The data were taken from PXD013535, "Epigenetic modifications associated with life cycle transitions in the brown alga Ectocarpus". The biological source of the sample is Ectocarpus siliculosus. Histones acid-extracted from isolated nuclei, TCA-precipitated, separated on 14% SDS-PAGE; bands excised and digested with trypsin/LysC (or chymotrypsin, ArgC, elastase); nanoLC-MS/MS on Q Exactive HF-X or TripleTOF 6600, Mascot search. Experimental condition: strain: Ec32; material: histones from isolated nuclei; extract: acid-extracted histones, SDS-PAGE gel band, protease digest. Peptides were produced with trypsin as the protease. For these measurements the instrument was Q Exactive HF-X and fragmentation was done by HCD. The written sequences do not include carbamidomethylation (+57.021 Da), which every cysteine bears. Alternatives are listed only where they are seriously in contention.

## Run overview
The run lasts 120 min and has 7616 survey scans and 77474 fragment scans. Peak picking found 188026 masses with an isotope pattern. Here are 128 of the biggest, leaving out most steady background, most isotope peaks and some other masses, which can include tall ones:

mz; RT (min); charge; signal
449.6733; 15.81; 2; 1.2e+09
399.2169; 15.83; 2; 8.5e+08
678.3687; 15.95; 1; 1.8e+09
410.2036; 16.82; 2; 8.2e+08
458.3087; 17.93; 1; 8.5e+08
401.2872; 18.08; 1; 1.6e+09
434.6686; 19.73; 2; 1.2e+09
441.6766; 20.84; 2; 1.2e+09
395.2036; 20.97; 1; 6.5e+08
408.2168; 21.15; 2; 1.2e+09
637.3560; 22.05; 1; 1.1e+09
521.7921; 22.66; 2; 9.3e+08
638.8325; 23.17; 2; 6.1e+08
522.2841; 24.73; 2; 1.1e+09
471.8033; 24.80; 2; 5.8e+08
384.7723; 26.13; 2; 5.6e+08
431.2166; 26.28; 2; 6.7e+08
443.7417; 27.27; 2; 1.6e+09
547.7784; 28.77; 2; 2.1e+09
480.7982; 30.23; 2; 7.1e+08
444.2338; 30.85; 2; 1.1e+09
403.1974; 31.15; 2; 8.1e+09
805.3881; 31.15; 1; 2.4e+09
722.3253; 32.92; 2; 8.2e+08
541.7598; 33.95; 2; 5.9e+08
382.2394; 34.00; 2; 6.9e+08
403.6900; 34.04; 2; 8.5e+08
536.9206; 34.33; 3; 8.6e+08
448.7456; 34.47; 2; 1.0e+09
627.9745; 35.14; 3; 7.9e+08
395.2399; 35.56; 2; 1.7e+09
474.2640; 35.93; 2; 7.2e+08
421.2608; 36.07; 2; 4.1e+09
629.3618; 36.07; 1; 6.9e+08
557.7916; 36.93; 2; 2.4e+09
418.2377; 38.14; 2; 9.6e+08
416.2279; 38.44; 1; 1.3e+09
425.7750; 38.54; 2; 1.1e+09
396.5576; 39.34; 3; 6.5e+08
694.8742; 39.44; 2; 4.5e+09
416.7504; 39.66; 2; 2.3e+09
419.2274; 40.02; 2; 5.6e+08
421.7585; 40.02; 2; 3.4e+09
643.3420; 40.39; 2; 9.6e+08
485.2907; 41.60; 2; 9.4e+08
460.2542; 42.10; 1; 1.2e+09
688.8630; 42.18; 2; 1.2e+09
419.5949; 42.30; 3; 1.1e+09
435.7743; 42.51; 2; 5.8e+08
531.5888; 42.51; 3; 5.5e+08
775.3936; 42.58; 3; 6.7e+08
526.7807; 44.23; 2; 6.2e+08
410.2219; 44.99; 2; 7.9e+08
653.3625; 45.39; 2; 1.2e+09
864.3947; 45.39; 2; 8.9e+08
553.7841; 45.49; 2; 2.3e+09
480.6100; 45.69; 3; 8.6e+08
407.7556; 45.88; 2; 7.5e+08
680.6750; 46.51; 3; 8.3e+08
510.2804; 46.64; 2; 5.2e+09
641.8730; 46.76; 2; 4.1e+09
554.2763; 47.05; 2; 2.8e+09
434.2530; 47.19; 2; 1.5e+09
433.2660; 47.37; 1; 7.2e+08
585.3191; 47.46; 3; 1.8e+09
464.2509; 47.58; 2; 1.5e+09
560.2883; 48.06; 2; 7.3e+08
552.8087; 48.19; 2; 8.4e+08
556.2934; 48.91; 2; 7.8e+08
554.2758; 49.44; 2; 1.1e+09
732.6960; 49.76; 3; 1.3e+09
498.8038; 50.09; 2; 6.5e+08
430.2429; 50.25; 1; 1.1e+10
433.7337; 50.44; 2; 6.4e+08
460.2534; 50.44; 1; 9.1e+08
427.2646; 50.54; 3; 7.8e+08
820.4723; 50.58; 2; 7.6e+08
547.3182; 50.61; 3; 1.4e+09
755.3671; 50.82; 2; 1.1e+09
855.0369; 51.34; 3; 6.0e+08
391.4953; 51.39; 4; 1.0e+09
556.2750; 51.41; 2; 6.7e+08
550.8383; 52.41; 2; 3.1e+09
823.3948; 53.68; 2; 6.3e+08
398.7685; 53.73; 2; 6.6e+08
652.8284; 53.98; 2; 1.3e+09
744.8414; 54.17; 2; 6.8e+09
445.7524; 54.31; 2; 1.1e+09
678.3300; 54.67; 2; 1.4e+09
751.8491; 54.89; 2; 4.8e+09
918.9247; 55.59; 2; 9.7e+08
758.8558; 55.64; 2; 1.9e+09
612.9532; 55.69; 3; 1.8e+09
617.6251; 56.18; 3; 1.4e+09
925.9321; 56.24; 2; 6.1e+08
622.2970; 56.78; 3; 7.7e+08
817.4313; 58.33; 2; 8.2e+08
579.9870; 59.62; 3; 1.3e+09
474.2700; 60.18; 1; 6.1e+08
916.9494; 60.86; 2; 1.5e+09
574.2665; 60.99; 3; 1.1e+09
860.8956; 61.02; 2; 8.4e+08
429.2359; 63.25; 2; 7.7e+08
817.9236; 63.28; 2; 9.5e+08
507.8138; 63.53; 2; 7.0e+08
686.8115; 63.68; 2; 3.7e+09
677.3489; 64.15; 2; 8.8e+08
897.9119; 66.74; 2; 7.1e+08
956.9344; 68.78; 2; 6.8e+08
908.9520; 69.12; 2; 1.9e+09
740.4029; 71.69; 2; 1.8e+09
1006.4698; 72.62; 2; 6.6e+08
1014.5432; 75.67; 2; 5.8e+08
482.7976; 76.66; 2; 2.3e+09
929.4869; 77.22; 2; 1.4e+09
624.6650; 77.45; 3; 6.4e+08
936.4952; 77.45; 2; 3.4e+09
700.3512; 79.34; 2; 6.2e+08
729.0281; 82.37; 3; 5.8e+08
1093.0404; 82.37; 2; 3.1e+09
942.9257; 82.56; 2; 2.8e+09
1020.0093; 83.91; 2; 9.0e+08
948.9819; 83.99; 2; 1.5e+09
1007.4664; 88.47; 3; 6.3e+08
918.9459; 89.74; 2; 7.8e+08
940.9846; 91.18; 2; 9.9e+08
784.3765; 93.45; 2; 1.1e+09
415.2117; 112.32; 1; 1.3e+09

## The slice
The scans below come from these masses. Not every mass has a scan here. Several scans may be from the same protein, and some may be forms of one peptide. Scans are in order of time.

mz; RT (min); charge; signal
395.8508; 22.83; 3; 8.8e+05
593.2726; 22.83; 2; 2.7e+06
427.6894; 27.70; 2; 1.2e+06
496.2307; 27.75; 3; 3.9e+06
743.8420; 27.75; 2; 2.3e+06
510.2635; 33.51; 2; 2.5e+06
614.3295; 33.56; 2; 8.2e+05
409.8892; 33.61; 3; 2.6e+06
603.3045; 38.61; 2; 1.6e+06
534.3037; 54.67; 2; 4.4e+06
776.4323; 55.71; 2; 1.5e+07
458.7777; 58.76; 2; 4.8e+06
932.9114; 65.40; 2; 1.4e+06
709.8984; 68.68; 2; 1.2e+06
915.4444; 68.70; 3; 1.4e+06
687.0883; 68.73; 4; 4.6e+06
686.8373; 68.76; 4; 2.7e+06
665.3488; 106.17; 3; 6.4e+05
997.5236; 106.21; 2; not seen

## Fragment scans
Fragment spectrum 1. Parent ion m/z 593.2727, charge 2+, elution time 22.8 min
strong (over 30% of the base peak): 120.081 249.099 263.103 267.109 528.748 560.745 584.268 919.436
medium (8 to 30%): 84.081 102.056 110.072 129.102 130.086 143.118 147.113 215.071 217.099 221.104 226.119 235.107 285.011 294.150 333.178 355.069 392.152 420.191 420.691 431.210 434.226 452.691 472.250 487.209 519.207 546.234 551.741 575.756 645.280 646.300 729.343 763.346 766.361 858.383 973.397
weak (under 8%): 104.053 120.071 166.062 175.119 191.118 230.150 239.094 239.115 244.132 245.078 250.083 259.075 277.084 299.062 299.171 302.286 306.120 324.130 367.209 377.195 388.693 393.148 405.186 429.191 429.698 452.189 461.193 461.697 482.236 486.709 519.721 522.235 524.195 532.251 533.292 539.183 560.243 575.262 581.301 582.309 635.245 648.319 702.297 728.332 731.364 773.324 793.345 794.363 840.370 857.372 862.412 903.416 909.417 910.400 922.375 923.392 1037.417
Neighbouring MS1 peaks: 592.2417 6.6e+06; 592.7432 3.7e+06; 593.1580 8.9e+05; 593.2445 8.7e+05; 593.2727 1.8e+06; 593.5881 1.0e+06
Suggested sequence: EHGVDDVTGEK [very high, 99%]
Fragment ions: 84.08 immonium K-NH3 | 102.06 a1 | 110.07 immonium H | 129.10 y1-H2O | 130.09 y1-NH3 | 147.11 y1 | 239.12 a2 | 249.10 b2-H2O | 267.11 b2 | 306.12 b3-H2O | 324.13 b3 | 333.18 y3 | 405.19 b4-H2O | 434.23 y4 | 528.75 y10(2+) | 533.29 y5 | 584.27 prec-H2O(2+) | 635.25 b6-H2O | 648.32 y6 | 763.35 y7 | 862.41 y8 | 910.40 b9 | 919.44 y9

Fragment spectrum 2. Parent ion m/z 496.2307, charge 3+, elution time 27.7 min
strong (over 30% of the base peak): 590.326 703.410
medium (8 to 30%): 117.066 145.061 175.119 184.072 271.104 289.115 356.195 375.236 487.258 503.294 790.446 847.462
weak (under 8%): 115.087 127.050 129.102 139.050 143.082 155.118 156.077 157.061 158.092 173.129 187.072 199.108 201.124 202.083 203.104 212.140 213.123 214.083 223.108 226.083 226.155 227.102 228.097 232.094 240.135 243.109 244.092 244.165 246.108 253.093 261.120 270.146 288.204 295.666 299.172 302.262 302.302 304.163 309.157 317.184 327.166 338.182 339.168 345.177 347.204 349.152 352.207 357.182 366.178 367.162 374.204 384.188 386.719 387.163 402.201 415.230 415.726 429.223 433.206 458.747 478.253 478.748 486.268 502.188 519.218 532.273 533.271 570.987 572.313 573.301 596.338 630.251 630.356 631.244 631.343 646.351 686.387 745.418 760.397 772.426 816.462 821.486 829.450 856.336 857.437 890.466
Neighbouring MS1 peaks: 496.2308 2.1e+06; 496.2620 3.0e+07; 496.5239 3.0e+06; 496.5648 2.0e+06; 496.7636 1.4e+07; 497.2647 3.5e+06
Suggested sequence: RDDDQPEVVEER [high, 90%]
Fragment ions: 158.09 y1-NH3 | 175.12 y1 | 304.16 y2 | 387.16 b3 | 429.22 y7(2+) | 433.21 y3 | 502.19 b4 | 532.27 y4 | 630.25 b5 | 631.34 y5 | 856.34 b7 | 857.44 y7
Likely also present: GSGSISQSLR [z=2] - 145.06 b2 | 202.08 b3 | 288.20 y2 | 289.12 b4 | 375.24 y3 | 402.20 b5 | 503.29 y4 | 590.33 y5 | 703.41 y6 | 790.45 y7 | 847.46 y8

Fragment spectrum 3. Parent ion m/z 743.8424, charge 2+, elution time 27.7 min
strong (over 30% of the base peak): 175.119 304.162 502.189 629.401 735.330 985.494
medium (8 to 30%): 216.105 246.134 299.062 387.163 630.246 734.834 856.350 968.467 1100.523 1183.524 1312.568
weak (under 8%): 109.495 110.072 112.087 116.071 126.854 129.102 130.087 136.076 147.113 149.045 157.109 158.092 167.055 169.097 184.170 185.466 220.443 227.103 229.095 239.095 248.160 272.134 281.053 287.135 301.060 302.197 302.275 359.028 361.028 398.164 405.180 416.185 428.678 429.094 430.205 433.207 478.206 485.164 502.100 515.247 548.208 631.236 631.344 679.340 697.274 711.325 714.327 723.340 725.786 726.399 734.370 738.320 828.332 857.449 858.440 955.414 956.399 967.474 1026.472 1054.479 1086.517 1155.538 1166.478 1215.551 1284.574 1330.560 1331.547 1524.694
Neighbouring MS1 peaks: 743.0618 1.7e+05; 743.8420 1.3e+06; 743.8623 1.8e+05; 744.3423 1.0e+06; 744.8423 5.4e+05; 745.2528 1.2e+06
The same neutral mass as scan 2, in a different charge state and at about the same time. Shared peaks include scan 2's b4, b5, b7, y1, y2, y3, y5 and y7.
Suggested sequence: RDDDQPEVVEER [very high, 99%]
Fragment ions: 112.09 immonium R-NH3 | 157.11 y1-H2O | 158.09 y1-NH3 | 175.12 y1 | 227.10 internal-PE | 272.13 b2 | 287.14 y2-NH3 | 304.16 y2 | 387.16 b3 | 416.19 y3-NH3 | 428.68 b7(2+) | 433.21 y3 | 478.21 b8(2+) | 485.16 b4-NH3 | 502.19 b4 | 515.25 y4-NH3 | 630.25 b5 | 631.34 y5 | 734.83 prec-H2O(2+) | 735.33 prec-NH3(2+) | 856.35 b7 | 857.45 y7 | 955.41 b8 | 967.47 y8-H2O | 968.47 y8-NH3 | 985.49 y8 | 1054.48 b9 | 1100.52 y9 | 1183.52 b10 | 1215.55 y10 | 1284.57 a11 | 1312.57 b11 | 1330.56 y11

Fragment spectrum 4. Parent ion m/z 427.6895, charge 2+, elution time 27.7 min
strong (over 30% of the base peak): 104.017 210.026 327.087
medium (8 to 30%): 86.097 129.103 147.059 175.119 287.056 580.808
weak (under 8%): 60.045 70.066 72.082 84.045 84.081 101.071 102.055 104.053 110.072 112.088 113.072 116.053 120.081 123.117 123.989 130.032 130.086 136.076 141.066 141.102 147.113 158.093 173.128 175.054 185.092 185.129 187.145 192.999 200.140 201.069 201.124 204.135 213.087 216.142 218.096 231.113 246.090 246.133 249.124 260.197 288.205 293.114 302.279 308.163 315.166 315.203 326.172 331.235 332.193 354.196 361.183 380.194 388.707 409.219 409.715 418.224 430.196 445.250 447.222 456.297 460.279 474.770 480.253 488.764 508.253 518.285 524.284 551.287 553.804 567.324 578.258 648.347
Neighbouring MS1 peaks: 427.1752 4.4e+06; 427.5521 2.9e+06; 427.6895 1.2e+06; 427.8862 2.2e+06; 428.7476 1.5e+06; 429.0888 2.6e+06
Suggested sequence: EFMDQGK [high, 85%] / anything else [very low, 15%]
Fragment ions: 84.05 immonium E-H2O | 84.08 immonium K-NH3 | 101.07 immonium Q | 102.06 a1 | 104.05 immonium M | 120.08 immonium F | 129.10 y1-H2O | 130.09 y1-NH3 | 147.11 y1 | 204.14 y2 | 249.12 a2 | 315.17 y3-NH3 | 332.19 y3 | 430.20 y4-NH3 | 447.22 y4 | 578.26 y5

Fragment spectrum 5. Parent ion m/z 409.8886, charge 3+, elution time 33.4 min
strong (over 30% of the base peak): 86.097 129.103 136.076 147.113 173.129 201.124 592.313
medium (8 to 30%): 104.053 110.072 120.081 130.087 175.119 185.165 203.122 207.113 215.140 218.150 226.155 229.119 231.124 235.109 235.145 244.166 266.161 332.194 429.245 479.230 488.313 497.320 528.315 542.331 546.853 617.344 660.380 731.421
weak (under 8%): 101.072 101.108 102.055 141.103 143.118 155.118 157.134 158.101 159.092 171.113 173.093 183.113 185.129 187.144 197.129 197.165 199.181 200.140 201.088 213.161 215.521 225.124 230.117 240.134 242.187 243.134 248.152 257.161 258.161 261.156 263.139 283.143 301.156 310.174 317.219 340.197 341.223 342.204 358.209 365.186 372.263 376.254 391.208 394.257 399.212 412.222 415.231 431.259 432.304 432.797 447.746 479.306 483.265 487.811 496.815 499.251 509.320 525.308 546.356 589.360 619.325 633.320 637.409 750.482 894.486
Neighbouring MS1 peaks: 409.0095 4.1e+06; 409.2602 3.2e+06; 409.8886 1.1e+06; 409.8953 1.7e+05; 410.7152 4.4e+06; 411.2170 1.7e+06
Suggested sequence: VYAYAYRPPK [very high, 99%]
Fragment ions: 101.11 immonium K | 129.10 y1-H2O | 130.09 y1-NH3 | 136.08 immonium Y | 147.11 y1 | 171.11 y3(2+) | 226.16 y2-H2O | 235.15 a2 | 244.17 y2 | 263.14 b2 | 341.22 y3 | 391.21 internal-AYR | 447.75 y7(2+) | 479.23 b4-H2O | 479.31 y4-H2O | 483.27 y8(2+) | 497.32 y4 | 660.38 y5 | 731.42 y6 | 894.49 y7
Likely also present: TVWVAGGK [z=2] - 201.12 b2 | 261.16 y3 | 332.19 y4 | 431.26 y5 | 617.34 y6

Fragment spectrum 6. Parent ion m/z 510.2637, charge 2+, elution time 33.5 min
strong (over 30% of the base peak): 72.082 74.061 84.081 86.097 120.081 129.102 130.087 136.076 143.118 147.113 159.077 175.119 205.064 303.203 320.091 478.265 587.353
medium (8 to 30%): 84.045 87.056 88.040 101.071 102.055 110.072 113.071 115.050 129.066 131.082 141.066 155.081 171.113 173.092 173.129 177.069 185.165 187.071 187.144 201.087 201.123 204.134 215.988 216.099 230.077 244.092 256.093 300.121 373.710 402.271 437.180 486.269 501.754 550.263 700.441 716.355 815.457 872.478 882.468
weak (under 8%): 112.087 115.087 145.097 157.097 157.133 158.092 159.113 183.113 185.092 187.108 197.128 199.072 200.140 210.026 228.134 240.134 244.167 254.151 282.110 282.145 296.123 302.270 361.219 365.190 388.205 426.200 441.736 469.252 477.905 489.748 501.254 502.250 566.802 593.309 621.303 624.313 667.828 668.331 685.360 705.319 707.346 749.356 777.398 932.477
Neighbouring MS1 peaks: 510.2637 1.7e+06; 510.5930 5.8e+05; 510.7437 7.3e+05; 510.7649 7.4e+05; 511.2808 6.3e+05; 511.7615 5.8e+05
Suggested sequence: M(+15.99)GDLGQVGVK [very high, 99%]
Fragment ions: 72.08 immonium V | 84.05 immonium Q-NH3 | 84.08 immonium K-NH3 | 86.10 immonium L/I | 88.04 immonium D | 101.07 immonium Q | 129.10 y1-H2O | 130.09 y1-NH3 | 141.07 b2-CH4SO | 147.11 y1 | 177.07 a2 | 205.06 b2 | 256.09 b3-CH4SO | 303.20 y3 | 320.09 b3 | 402.27 y4 | 426.20 b5-CH4SO | 478.27 prec-CH4SO(2+) | 501.25 prec-H2O(2+) | 501.75 prec-NH3(2+) | 587.35 y6 | 700.44 y7 | 815.46 y8 | 872.48 y9
Likely also present: GADNIIM(+15.99)DR [z=2] - 129.07 b2 | 175.12 y1 | 244.09 b3 | 437.18 y3 | 550.26 y4 | 777.40 y6

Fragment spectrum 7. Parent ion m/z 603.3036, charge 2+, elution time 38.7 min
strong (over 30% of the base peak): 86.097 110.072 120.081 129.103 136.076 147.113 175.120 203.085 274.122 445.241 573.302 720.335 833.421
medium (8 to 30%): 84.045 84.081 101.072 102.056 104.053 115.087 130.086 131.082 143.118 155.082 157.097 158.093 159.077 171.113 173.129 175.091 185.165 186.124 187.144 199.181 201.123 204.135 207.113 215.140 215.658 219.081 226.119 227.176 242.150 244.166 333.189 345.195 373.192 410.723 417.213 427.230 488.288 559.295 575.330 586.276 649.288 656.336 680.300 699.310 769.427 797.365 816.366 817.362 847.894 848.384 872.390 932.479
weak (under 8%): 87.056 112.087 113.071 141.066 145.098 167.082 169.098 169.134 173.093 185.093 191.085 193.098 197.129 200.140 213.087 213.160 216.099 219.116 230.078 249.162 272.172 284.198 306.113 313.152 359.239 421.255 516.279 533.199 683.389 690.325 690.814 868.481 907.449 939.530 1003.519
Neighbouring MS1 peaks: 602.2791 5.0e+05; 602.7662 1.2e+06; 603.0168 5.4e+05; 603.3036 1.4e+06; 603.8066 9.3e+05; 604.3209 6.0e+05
Suggested sequence: MAAVIM(+15.99)GAPGSGK [very high, 99%]
Fragment ions: 84.08 immonium K-NH3 | 86.10 immonium L/I | 104.05 immonium M | 129.10 y1-H2O | 130.09 y1-NH3 | 147.11 y1 | 175.09 a2 | 186.12 y2-H2O | 203.09 b2 | 204.14 y2 | 226.12 internal-GAP | 242.15 internal-AAV | 274.12 b3 | 284.20 internal-AVI | 313.15 internal-APGS | 345.20 a4 | 373.19 b4 | 417.21 y9(2+) | 427.23 y5-H2O | 445.24 y5 | 516.28 y6 | 573.30 y7 | 656.34 y8-CH4SO | 690.33 b7 | 720.34 y8 | 833.42 y9 | 932.48 y10 | 939.53 y11-CH4SO | 1003.52 y11
Likely also present: GTM(+15.99)ASSPQSFTLDNHHTMDTGR [z=4] - 159.08 b2 | 175.12 y1 | 306.11 b3 | 333.19 y3 | 680.30 y6 | 817.36 y7

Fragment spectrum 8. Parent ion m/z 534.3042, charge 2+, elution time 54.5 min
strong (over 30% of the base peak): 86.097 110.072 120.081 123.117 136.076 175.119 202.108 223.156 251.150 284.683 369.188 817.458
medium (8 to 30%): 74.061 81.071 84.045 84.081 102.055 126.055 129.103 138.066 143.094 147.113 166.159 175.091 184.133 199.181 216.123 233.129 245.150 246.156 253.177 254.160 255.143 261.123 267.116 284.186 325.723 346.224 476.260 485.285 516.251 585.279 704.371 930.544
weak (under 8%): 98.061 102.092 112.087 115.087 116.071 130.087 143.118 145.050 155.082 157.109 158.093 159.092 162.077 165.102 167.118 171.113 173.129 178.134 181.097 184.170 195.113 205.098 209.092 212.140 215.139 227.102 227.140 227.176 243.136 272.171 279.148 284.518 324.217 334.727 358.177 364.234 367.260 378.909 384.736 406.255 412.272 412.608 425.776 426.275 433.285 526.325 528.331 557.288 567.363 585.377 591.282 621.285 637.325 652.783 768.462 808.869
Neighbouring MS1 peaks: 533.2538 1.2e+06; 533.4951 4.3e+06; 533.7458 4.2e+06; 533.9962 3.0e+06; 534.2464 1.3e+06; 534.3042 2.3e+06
Suggested sequence: HILLDGFPR [very high, 99%]
Fragment ions: 86.10 immonium L/I | 110.07 immonium H | 112.09 immonium R-NH3 | 120.08 immonium F | 157.11 y1-H2O | 158.09 y1-NH3 | 175.12 y1 | 223.16 a2 | 251.15 b2 | 254.16 y2-H2O | 255.14 y2-NH3 | 272.17 y2 | 346.22 b3-H2O | 364.23 b3 | 476.26 y4 | 591.28 y5 | 704.37 y6 | 817.46 y7 | 930.54 y8

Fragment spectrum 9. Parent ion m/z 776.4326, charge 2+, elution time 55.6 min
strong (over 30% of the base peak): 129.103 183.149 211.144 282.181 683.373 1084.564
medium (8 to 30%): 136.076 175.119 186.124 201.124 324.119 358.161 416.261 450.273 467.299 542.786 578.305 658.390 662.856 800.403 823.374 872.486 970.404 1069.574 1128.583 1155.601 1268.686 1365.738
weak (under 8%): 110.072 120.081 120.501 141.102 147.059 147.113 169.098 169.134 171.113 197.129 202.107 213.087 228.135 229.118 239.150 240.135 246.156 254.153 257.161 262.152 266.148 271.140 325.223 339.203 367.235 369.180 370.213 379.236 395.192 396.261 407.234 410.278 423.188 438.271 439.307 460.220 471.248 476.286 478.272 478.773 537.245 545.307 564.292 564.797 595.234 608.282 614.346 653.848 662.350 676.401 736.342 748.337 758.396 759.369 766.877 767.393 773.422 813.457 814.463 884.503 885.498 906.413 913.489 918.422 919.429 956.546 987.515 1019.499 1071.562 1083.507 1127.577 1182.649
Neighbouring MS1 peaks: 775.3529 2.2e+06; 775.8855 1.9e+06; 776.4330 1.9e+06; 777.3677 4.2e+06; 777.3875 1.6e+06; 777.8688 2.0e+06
Suggested sequence: GKPLAPDVDIEGIAR selected as M+1 [high, 90%]
Fragment ions: 169.10 b2-NH3 | 175.12 y1 | 186.12 b2 | 246.16 y2 | 266.15 b3-NH3 | 282.18 internal-PLA | 358.16 internal-DIE | 379.24 b4-NH3 | 396.26 b4 | 410.28 internal-KPLA | 416.26 y4 | 439.31 a5 | 450.27 b5-NH3 | 467.30 b5 | 542.79 y10(2+) | 545.31 y5 | 578.31 y11(2+) | 658.39 y6 | 662.35 b7-NH3 | 683.37 y13(2+) | 773.42 y7 | 872.49 y8 | 987.52 y9 | 1084.56 y10 | 1155.60 y11 | 1268.69 y12 | 1365.74 y13

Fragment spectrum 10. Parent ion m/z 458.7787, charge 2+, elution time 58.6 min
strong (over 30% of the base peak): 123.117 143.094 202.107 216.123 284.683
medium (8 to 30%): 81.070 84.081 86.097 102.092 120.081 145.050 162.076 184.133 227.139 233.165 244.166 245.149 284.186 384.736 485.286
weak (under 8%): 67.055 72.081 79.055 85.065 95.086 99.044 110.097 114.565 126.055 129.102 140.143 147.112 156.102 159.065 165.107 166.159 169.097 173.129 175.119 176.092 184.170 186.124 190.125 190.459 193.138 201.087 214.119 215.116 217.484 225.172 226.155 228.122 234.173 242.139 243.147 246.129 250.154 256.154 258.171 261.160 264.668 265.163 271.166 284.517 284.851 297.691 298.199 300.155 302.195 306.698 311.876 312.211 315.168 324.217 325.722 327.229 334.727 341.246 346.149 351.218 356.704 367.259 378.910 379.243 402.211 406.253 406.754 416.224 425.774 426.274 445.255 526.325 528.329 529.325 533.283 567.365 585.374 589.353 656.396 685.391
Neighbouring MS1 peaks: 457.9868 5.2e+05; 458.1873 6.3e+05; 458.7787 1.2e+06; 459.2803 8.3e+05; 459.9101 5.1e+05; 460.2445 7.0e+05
Suggested sequence: FLAEVLPK [high, 90%]
Fragment ions: 72.08 immonium V | 84.08 immonium K-NH3 | 86.10 immonium L/I | 120.08 immonium F | 129.10 y1-H2O | 147.11 y1 | 226.16 y2-H2O | 227.14 y2-NH3 | 233.17 a2 | 243.15 b2-H2O | 244.17 y2 | 261.16 b2 | 656.40 y6

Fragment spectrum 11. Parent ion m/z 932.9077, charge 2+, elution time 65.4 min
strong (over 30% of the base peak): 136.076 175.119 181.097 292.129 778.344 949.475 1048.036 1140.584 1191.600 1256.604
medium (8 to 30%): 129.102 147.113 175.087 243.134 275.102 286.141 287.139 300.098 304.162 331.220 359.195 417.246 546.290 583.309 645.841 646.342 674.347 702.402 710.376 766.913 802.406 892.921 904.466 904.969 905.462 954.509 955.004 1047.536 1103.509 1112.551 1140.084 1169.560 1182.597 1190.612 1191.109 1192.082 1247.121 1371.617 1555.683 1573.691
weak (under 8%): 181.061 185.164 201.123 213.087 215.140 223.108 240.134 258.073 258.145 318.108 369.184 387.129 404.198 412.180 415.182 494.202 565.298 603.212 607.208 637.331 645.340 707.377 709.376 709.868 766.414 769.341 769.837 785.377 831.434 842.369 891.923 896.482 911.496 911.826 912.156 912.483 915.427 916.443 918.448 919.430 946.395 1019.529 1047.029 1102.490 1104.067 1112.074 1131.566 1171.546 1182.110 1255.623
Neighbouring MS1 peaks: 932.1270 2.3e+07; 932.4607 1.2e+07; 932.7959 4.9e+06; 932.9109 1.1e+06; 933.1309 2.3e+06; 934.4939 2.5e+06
Suggested sequence: unassigned

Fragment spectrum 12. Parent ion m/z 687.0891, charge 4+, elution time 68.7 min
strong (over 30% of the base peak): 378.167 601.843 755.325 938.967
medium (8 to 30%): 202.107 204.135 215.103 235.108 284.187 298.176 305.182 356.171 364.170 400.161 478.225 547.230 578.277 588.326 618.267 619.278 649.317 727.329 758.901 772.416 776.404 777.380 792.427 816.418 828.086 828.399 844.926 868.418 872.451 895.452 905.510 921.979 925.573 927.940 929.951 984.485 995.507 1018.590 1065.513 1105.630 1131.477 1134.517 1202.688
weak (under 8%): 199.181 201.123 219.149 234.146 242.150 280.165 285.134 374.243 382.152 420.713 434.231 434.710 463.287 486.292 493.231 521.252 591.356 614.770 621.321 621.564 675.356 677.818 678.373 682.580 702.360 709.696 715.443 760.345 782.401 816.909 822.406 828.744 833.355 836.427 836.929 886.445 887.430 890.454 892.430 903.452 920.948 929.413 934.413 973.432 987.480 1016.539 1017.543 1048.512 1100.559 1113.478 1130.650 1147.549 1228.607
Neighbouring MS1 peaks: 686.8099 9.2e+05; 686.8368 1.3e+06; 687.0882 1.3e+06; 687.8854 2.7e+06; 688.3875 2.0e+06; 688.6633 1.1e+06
Suggested sequence: DFHFAHISTGDLLRDEIQAGSETGK selected as M+1 [very high, 99%]
Fragment ions: 201.12 internal-IS | 204.14 y2 | 235.11 a2 | 242.15 internal-IQ | 285.13 internal-FH | 305.18 y3 | 356.17 internal-HFA | 378.17 b6(2+) | 382.15 b3-H2O | 400.16 b3 | 434.23 y4 | 434.71 b7(2+) | 478.23 b8(2+) | 493.23 internal-HFAH | 521.25 y5 | 547.23 b4 | 578.28 y6 | 614.77 b11(2+) | 618.27 b5 | 649.32 y7 | 682.58 prec-NH3(4+) | 702.36 y13(2+) | 709.70 y20(3+) | 727.33 a6 | 755.33 b6 | 758.90 y14(2+) | 760.35 y8-NH3 | 777.38 y8 | 782.40 y22(3+) | 816.42 y15(2+) | 828.09 y23(3+) | 844.93 y16(2+) | 868.42 b7 | 872.45 y9-H2O | 886.45 y17-H2O(2+) | 890.45 y9 | 895.45 y17(2+) | 927.94 b16(2+) | 929.95 y18-H2O(2+) | 938.97 y18(2+) | 984.49 b17(2+) | 995.51 y19(2+) | 1048.51 b18(2+) | 1134.52 y11 | 1147.55 b21-NH3(2+)

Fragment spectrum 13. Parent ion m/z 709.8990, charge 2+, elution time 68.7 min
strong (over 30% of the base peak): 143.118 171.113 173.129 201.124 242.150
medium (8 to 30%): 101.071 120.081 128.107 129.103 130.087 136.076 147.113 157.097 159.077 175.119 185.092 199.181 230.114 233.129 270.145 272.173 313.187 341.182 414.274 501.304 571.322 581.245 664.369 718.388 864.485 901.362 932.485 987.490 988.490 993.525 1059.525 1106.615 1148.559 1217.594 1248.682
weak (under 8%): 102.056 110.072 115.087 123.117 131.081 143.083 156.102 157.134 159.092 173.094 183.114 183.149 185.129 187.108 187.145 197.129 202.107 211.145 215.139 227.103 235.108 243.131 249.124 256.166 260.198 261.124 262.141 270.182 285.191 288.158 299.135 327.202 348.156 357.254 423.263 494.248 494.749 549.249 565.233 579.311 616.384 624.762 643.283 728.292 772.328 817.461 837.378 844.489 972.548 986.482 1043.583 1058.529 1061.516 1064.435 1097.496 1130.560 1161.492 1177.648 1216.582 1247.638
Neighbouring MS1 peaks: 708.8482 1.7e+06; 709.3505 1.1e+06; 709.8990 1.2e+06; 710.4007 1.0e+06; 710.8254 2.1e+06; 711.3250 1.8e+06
Suggested sequence: AVAALESLYSGPIK [very high, 99%]
Fragment ions: 102.06 immonium E | 129.10 y1-H2O | 130.09 y1-NH3 | 136.08 immonium Y | 143.12 a2 | 147.11 y1 | 171.11 b2 | 242.15 b3 | 256.17 internal-AAL | 260.20 y2 | 285.19 a4 | 313.19 b4 | 357.25 y3 | 414.27 y4 | 501.30 y5 | 664.37 y6 | 864.49 y8 | 993.53 y9 | 1106.62 y10 | 1177.65 y11 | 1248.68 y12

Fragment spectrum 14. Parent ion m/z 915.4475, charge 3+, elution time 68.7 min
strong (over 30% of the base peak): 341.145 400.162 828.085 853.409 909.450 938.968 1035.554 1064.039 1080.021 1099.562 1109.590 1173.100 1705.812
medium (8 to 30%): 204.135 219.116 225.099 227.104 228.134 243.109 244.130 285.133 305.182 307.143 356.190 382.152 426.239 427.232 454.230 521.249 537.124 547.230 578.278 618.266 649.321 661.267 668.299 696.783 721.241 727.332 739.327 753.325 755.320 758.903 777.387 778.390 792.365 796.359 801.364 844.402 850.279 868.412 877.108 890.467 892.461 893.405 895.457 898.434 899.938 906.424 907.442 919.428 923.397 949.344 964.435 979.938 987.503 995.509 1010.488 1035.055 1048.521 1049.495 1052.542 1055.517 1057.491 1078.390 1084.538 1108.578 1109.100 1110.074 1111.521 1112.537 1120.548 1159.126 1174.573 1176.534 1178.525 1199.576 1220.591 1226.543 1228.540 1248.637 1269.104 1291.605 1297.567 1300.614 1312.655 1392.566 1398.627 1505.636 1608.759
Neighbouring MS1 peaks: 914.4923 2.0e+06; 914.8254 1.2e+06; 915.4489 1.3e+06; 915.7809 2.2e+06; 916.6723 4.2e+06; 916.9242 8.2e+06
Suggested sequence: DFHFAHISTGDLLRDEIQAGSETGK [very high, 99%]
Fragment ions: 204.14 y2 | 305.18 y3 | 382.15 b3-H2O | 400.16 b3 | 521.25 y5 | 547.23 b4 | 578.28 y6 | 618.27 b5 | 649.32 y7 | 727.33 a6 | 755.32 b6 | 758.90 y14(2+) | 777.39 y8 | 828.09 y23(3+) | 868.41 b7 | 877.11 y24(3+) | 890.47 y9 | 895.46 y17(2+) | 909.45 prec-H2O(3+) | 919.43 b16-NH3(2+) | 938.97 y18(2+) | 995.51 y19(2+) | 1048.52 b18(2+) | 1055.52 y20-NH3(2+) | 1064.04 y20(2+) | 1099.56 y21(2+) | 1112.54 b20(2+) | 1173.10 y22(2+) | 1220.59 b22(2+) | 1228.54 b11

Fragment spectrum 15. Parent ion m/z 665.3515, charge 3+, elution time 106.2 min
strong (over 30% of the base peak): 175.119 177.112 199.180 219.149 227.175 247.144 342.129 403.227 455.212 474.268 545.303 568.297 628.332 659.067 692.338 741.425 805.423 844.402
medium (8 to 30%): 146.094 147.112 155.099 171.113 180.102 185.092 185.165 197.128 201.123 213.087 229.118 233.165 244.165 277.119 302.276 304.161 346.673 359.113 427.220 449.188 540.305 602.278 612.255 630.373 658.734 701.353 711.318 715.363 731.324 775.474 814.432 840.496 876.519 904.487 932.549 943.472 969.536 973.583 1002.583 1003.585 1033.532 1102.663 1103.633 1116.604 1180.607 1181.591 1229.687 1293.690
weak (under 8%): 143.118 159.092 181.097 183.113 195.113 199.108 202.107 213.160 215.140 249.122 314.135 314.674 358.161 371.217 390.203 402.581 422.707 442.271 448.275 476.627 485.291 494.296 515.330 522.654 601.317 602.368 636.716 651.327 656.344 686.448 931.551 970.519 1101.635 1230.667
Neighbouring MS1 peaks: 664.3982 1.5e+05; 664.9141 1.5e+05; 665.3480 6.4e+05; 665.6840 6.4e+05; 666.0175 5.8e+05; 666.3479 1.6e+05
Suggested sequence: FVPDEIIFEVLM(+15.99)AAVER [very high, 99%]
Fragment ions: 175.12 y1 | 219.15 a2 | 247.14 b2 | 304.16 y2 | 314.67 y6-CH4SO(2+) | 342.13 internal-PDE | 346.67 y6(2+) | 358.16 internal-DEI | 390.20 internal-IFE | 403.23 y3 | 455.21 internal-PDEI | 474.27 y4 | 545.30 y5 | 568.30 internal-PDEII | 692.34 y6 | 701.35 b6 | 715.36 internal-PDEIIF | 741.43 y7-CH4SO | 805.42 y7 | 814.43 b7 | 840.50 y8-CH4SO | 904.49 y8 | 969.54 y9-CH4SO | 1033.53 y9 | 1116.60 y10-CH4SO | 1180.61 y10 | 1229.69 y11-CH4SO | 1293.69 y11

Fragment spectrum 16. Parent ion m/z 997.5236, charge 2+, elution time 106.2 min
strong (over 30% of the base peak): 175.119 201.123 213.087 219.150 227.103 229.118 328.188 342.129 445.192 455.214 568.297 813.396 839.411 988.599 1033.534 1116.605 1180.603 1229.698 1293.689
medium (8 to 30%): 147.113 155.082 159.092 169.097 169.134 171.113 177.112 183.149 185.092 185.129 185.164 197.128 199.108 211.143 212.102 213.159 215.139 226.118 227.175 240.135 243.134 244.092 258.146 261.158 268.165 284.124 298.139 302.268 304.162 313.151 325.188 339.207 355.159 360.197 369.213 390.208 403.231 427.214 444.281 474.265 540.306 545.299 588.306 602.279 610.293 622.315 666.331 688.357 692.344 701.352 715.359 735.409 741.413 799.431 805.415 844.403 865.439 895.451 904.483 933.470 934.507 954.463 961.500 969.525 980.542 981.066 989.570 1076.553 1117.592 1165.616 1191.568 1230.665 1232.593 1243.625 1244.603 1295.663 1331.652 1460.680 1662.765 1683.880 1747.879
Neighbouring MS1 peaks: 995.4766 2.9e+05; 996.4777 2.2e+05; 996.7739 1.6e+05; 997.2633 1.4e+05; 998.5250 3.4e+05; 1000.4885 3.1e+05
Same neutral mass as scan 15, at another charge and at about the same time. The peaks in common include scan 15's y4, y5, y6, y7, y8, y9, y10 and y11.
Suggested sequence: FVPDEIIFEVLM(+15.99)AAVER [very high, 99%]
Fragment ions: 175.12 y1 | 219.15 a2 | 304.16 y2 | 403.23 y3 | 474.27 y4 | 545.30 y5 | 692.34 y6 | 701.35 b6 | 805.42 y7 | 865.44 y15-H2O(2+) | 904.48 y8 | 961.50 b8 | 1033.53 y9 | 1116.61 y10-CH4SO | 1180.60 y10 | 1293.69 y11 | 1747.88 y15

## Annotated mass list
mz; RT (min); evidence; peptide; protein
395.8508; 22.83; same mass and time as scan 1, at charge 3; EHGVDDVTGEK; GTP:AMP phosphotransferase, mitochondrial (D7G8S6)
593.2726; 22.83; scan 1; EHGVDDVTGEK; GTP:AMP phosphotransferase, mitochondrial (D7G8S6)
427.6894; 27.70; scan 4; EFMDQGK; GTP:AMP phosphotransferase, mitochondrial (D7G8S6)
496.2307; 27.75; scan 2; RDDDQPEVVEER; GTP:AMP phosphotransferase, mitochondrial (D7G8S6)
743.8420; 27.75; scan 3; RDDDQPEVVEER; GTP:AMP phosphotransferase, mitochondrial (D7G8S6)
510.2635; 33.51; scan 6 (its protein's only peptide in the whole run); M(+15.99)GDLGQVGVK; Uncharacterized protein (D7FWZ5) (rests on one peptide)
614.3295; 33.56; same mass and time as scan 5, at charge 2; VYAYAYRPPK; GTP:AMP phosphotransferase, mitochondrial (D7G8S6)
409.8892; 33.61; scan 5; VYAYAYRPPK; GTP:AMP phosphotransferase, mitochondrial (D7G8S6)
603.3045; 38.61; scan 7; MAAVIM(+15.99)GAPGSGK; GTP:AMP phosphotransferase, mitochondrial (D7G8S6)
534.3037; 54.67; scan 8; HILLDGFPR; GTP:AMP phosphotransferase, mitochondrial (D7G8S6)
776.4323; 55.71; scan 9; GKPLAPDVDIEGIAR selected as M+1; FTSH
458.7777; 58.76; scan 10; FLAEVLPK; GTP:AMP phosphotransferase, mitochondrial (D7G8S6)
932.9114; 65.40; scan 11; unlabelled; -
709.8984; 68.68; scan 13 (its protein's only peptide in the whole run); AVAALESLYSGPIK; ARID/BRIGHT DNA binding domain containing protein (D8LEX2) (rests on one peptide)
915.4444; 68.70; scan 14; DFHFAHISTGDLLRDEIQAGSETGK; GTP:AMP phosphotransferase, mitochondrial (D7G8S6)
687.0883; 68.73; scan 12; DFHFAHISTGDLLRDEIQAGSETGK selected as M+1; GTP:AMP phosphotransferase, mitochondrial (D7G8S6)
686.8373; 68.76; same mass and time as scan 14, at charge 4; DFHFAHISTGDLLRDEIQAGSETGK; GTP:AMP phosphotransferase, mitochondrial (D7G8S6)
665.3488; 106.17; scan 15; FVPDEIIFEVLM(+15.99)AAVER; GTP:AMP phosphotransferase, mitochondrial (D7G8S6)
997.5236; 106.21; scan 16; FVPDEIIFEVLM(+15.99)AAVER; GTP:AMP phosphotransferase, mitochondrial (D7G8S6)

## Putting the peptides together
- Scans 1, 2, 3, 4, 5, 7, 8, 10, 12, 14, 15 and 16: 9 peptides of GTP:AMP phosphotransferase, mitochondrial (Esi_0091_0096, D7G8S6). These scans cover residues 37-49, 59-83, 87-110, 117-125, 168-188, 192-203 and 242-249 of its 255 residues.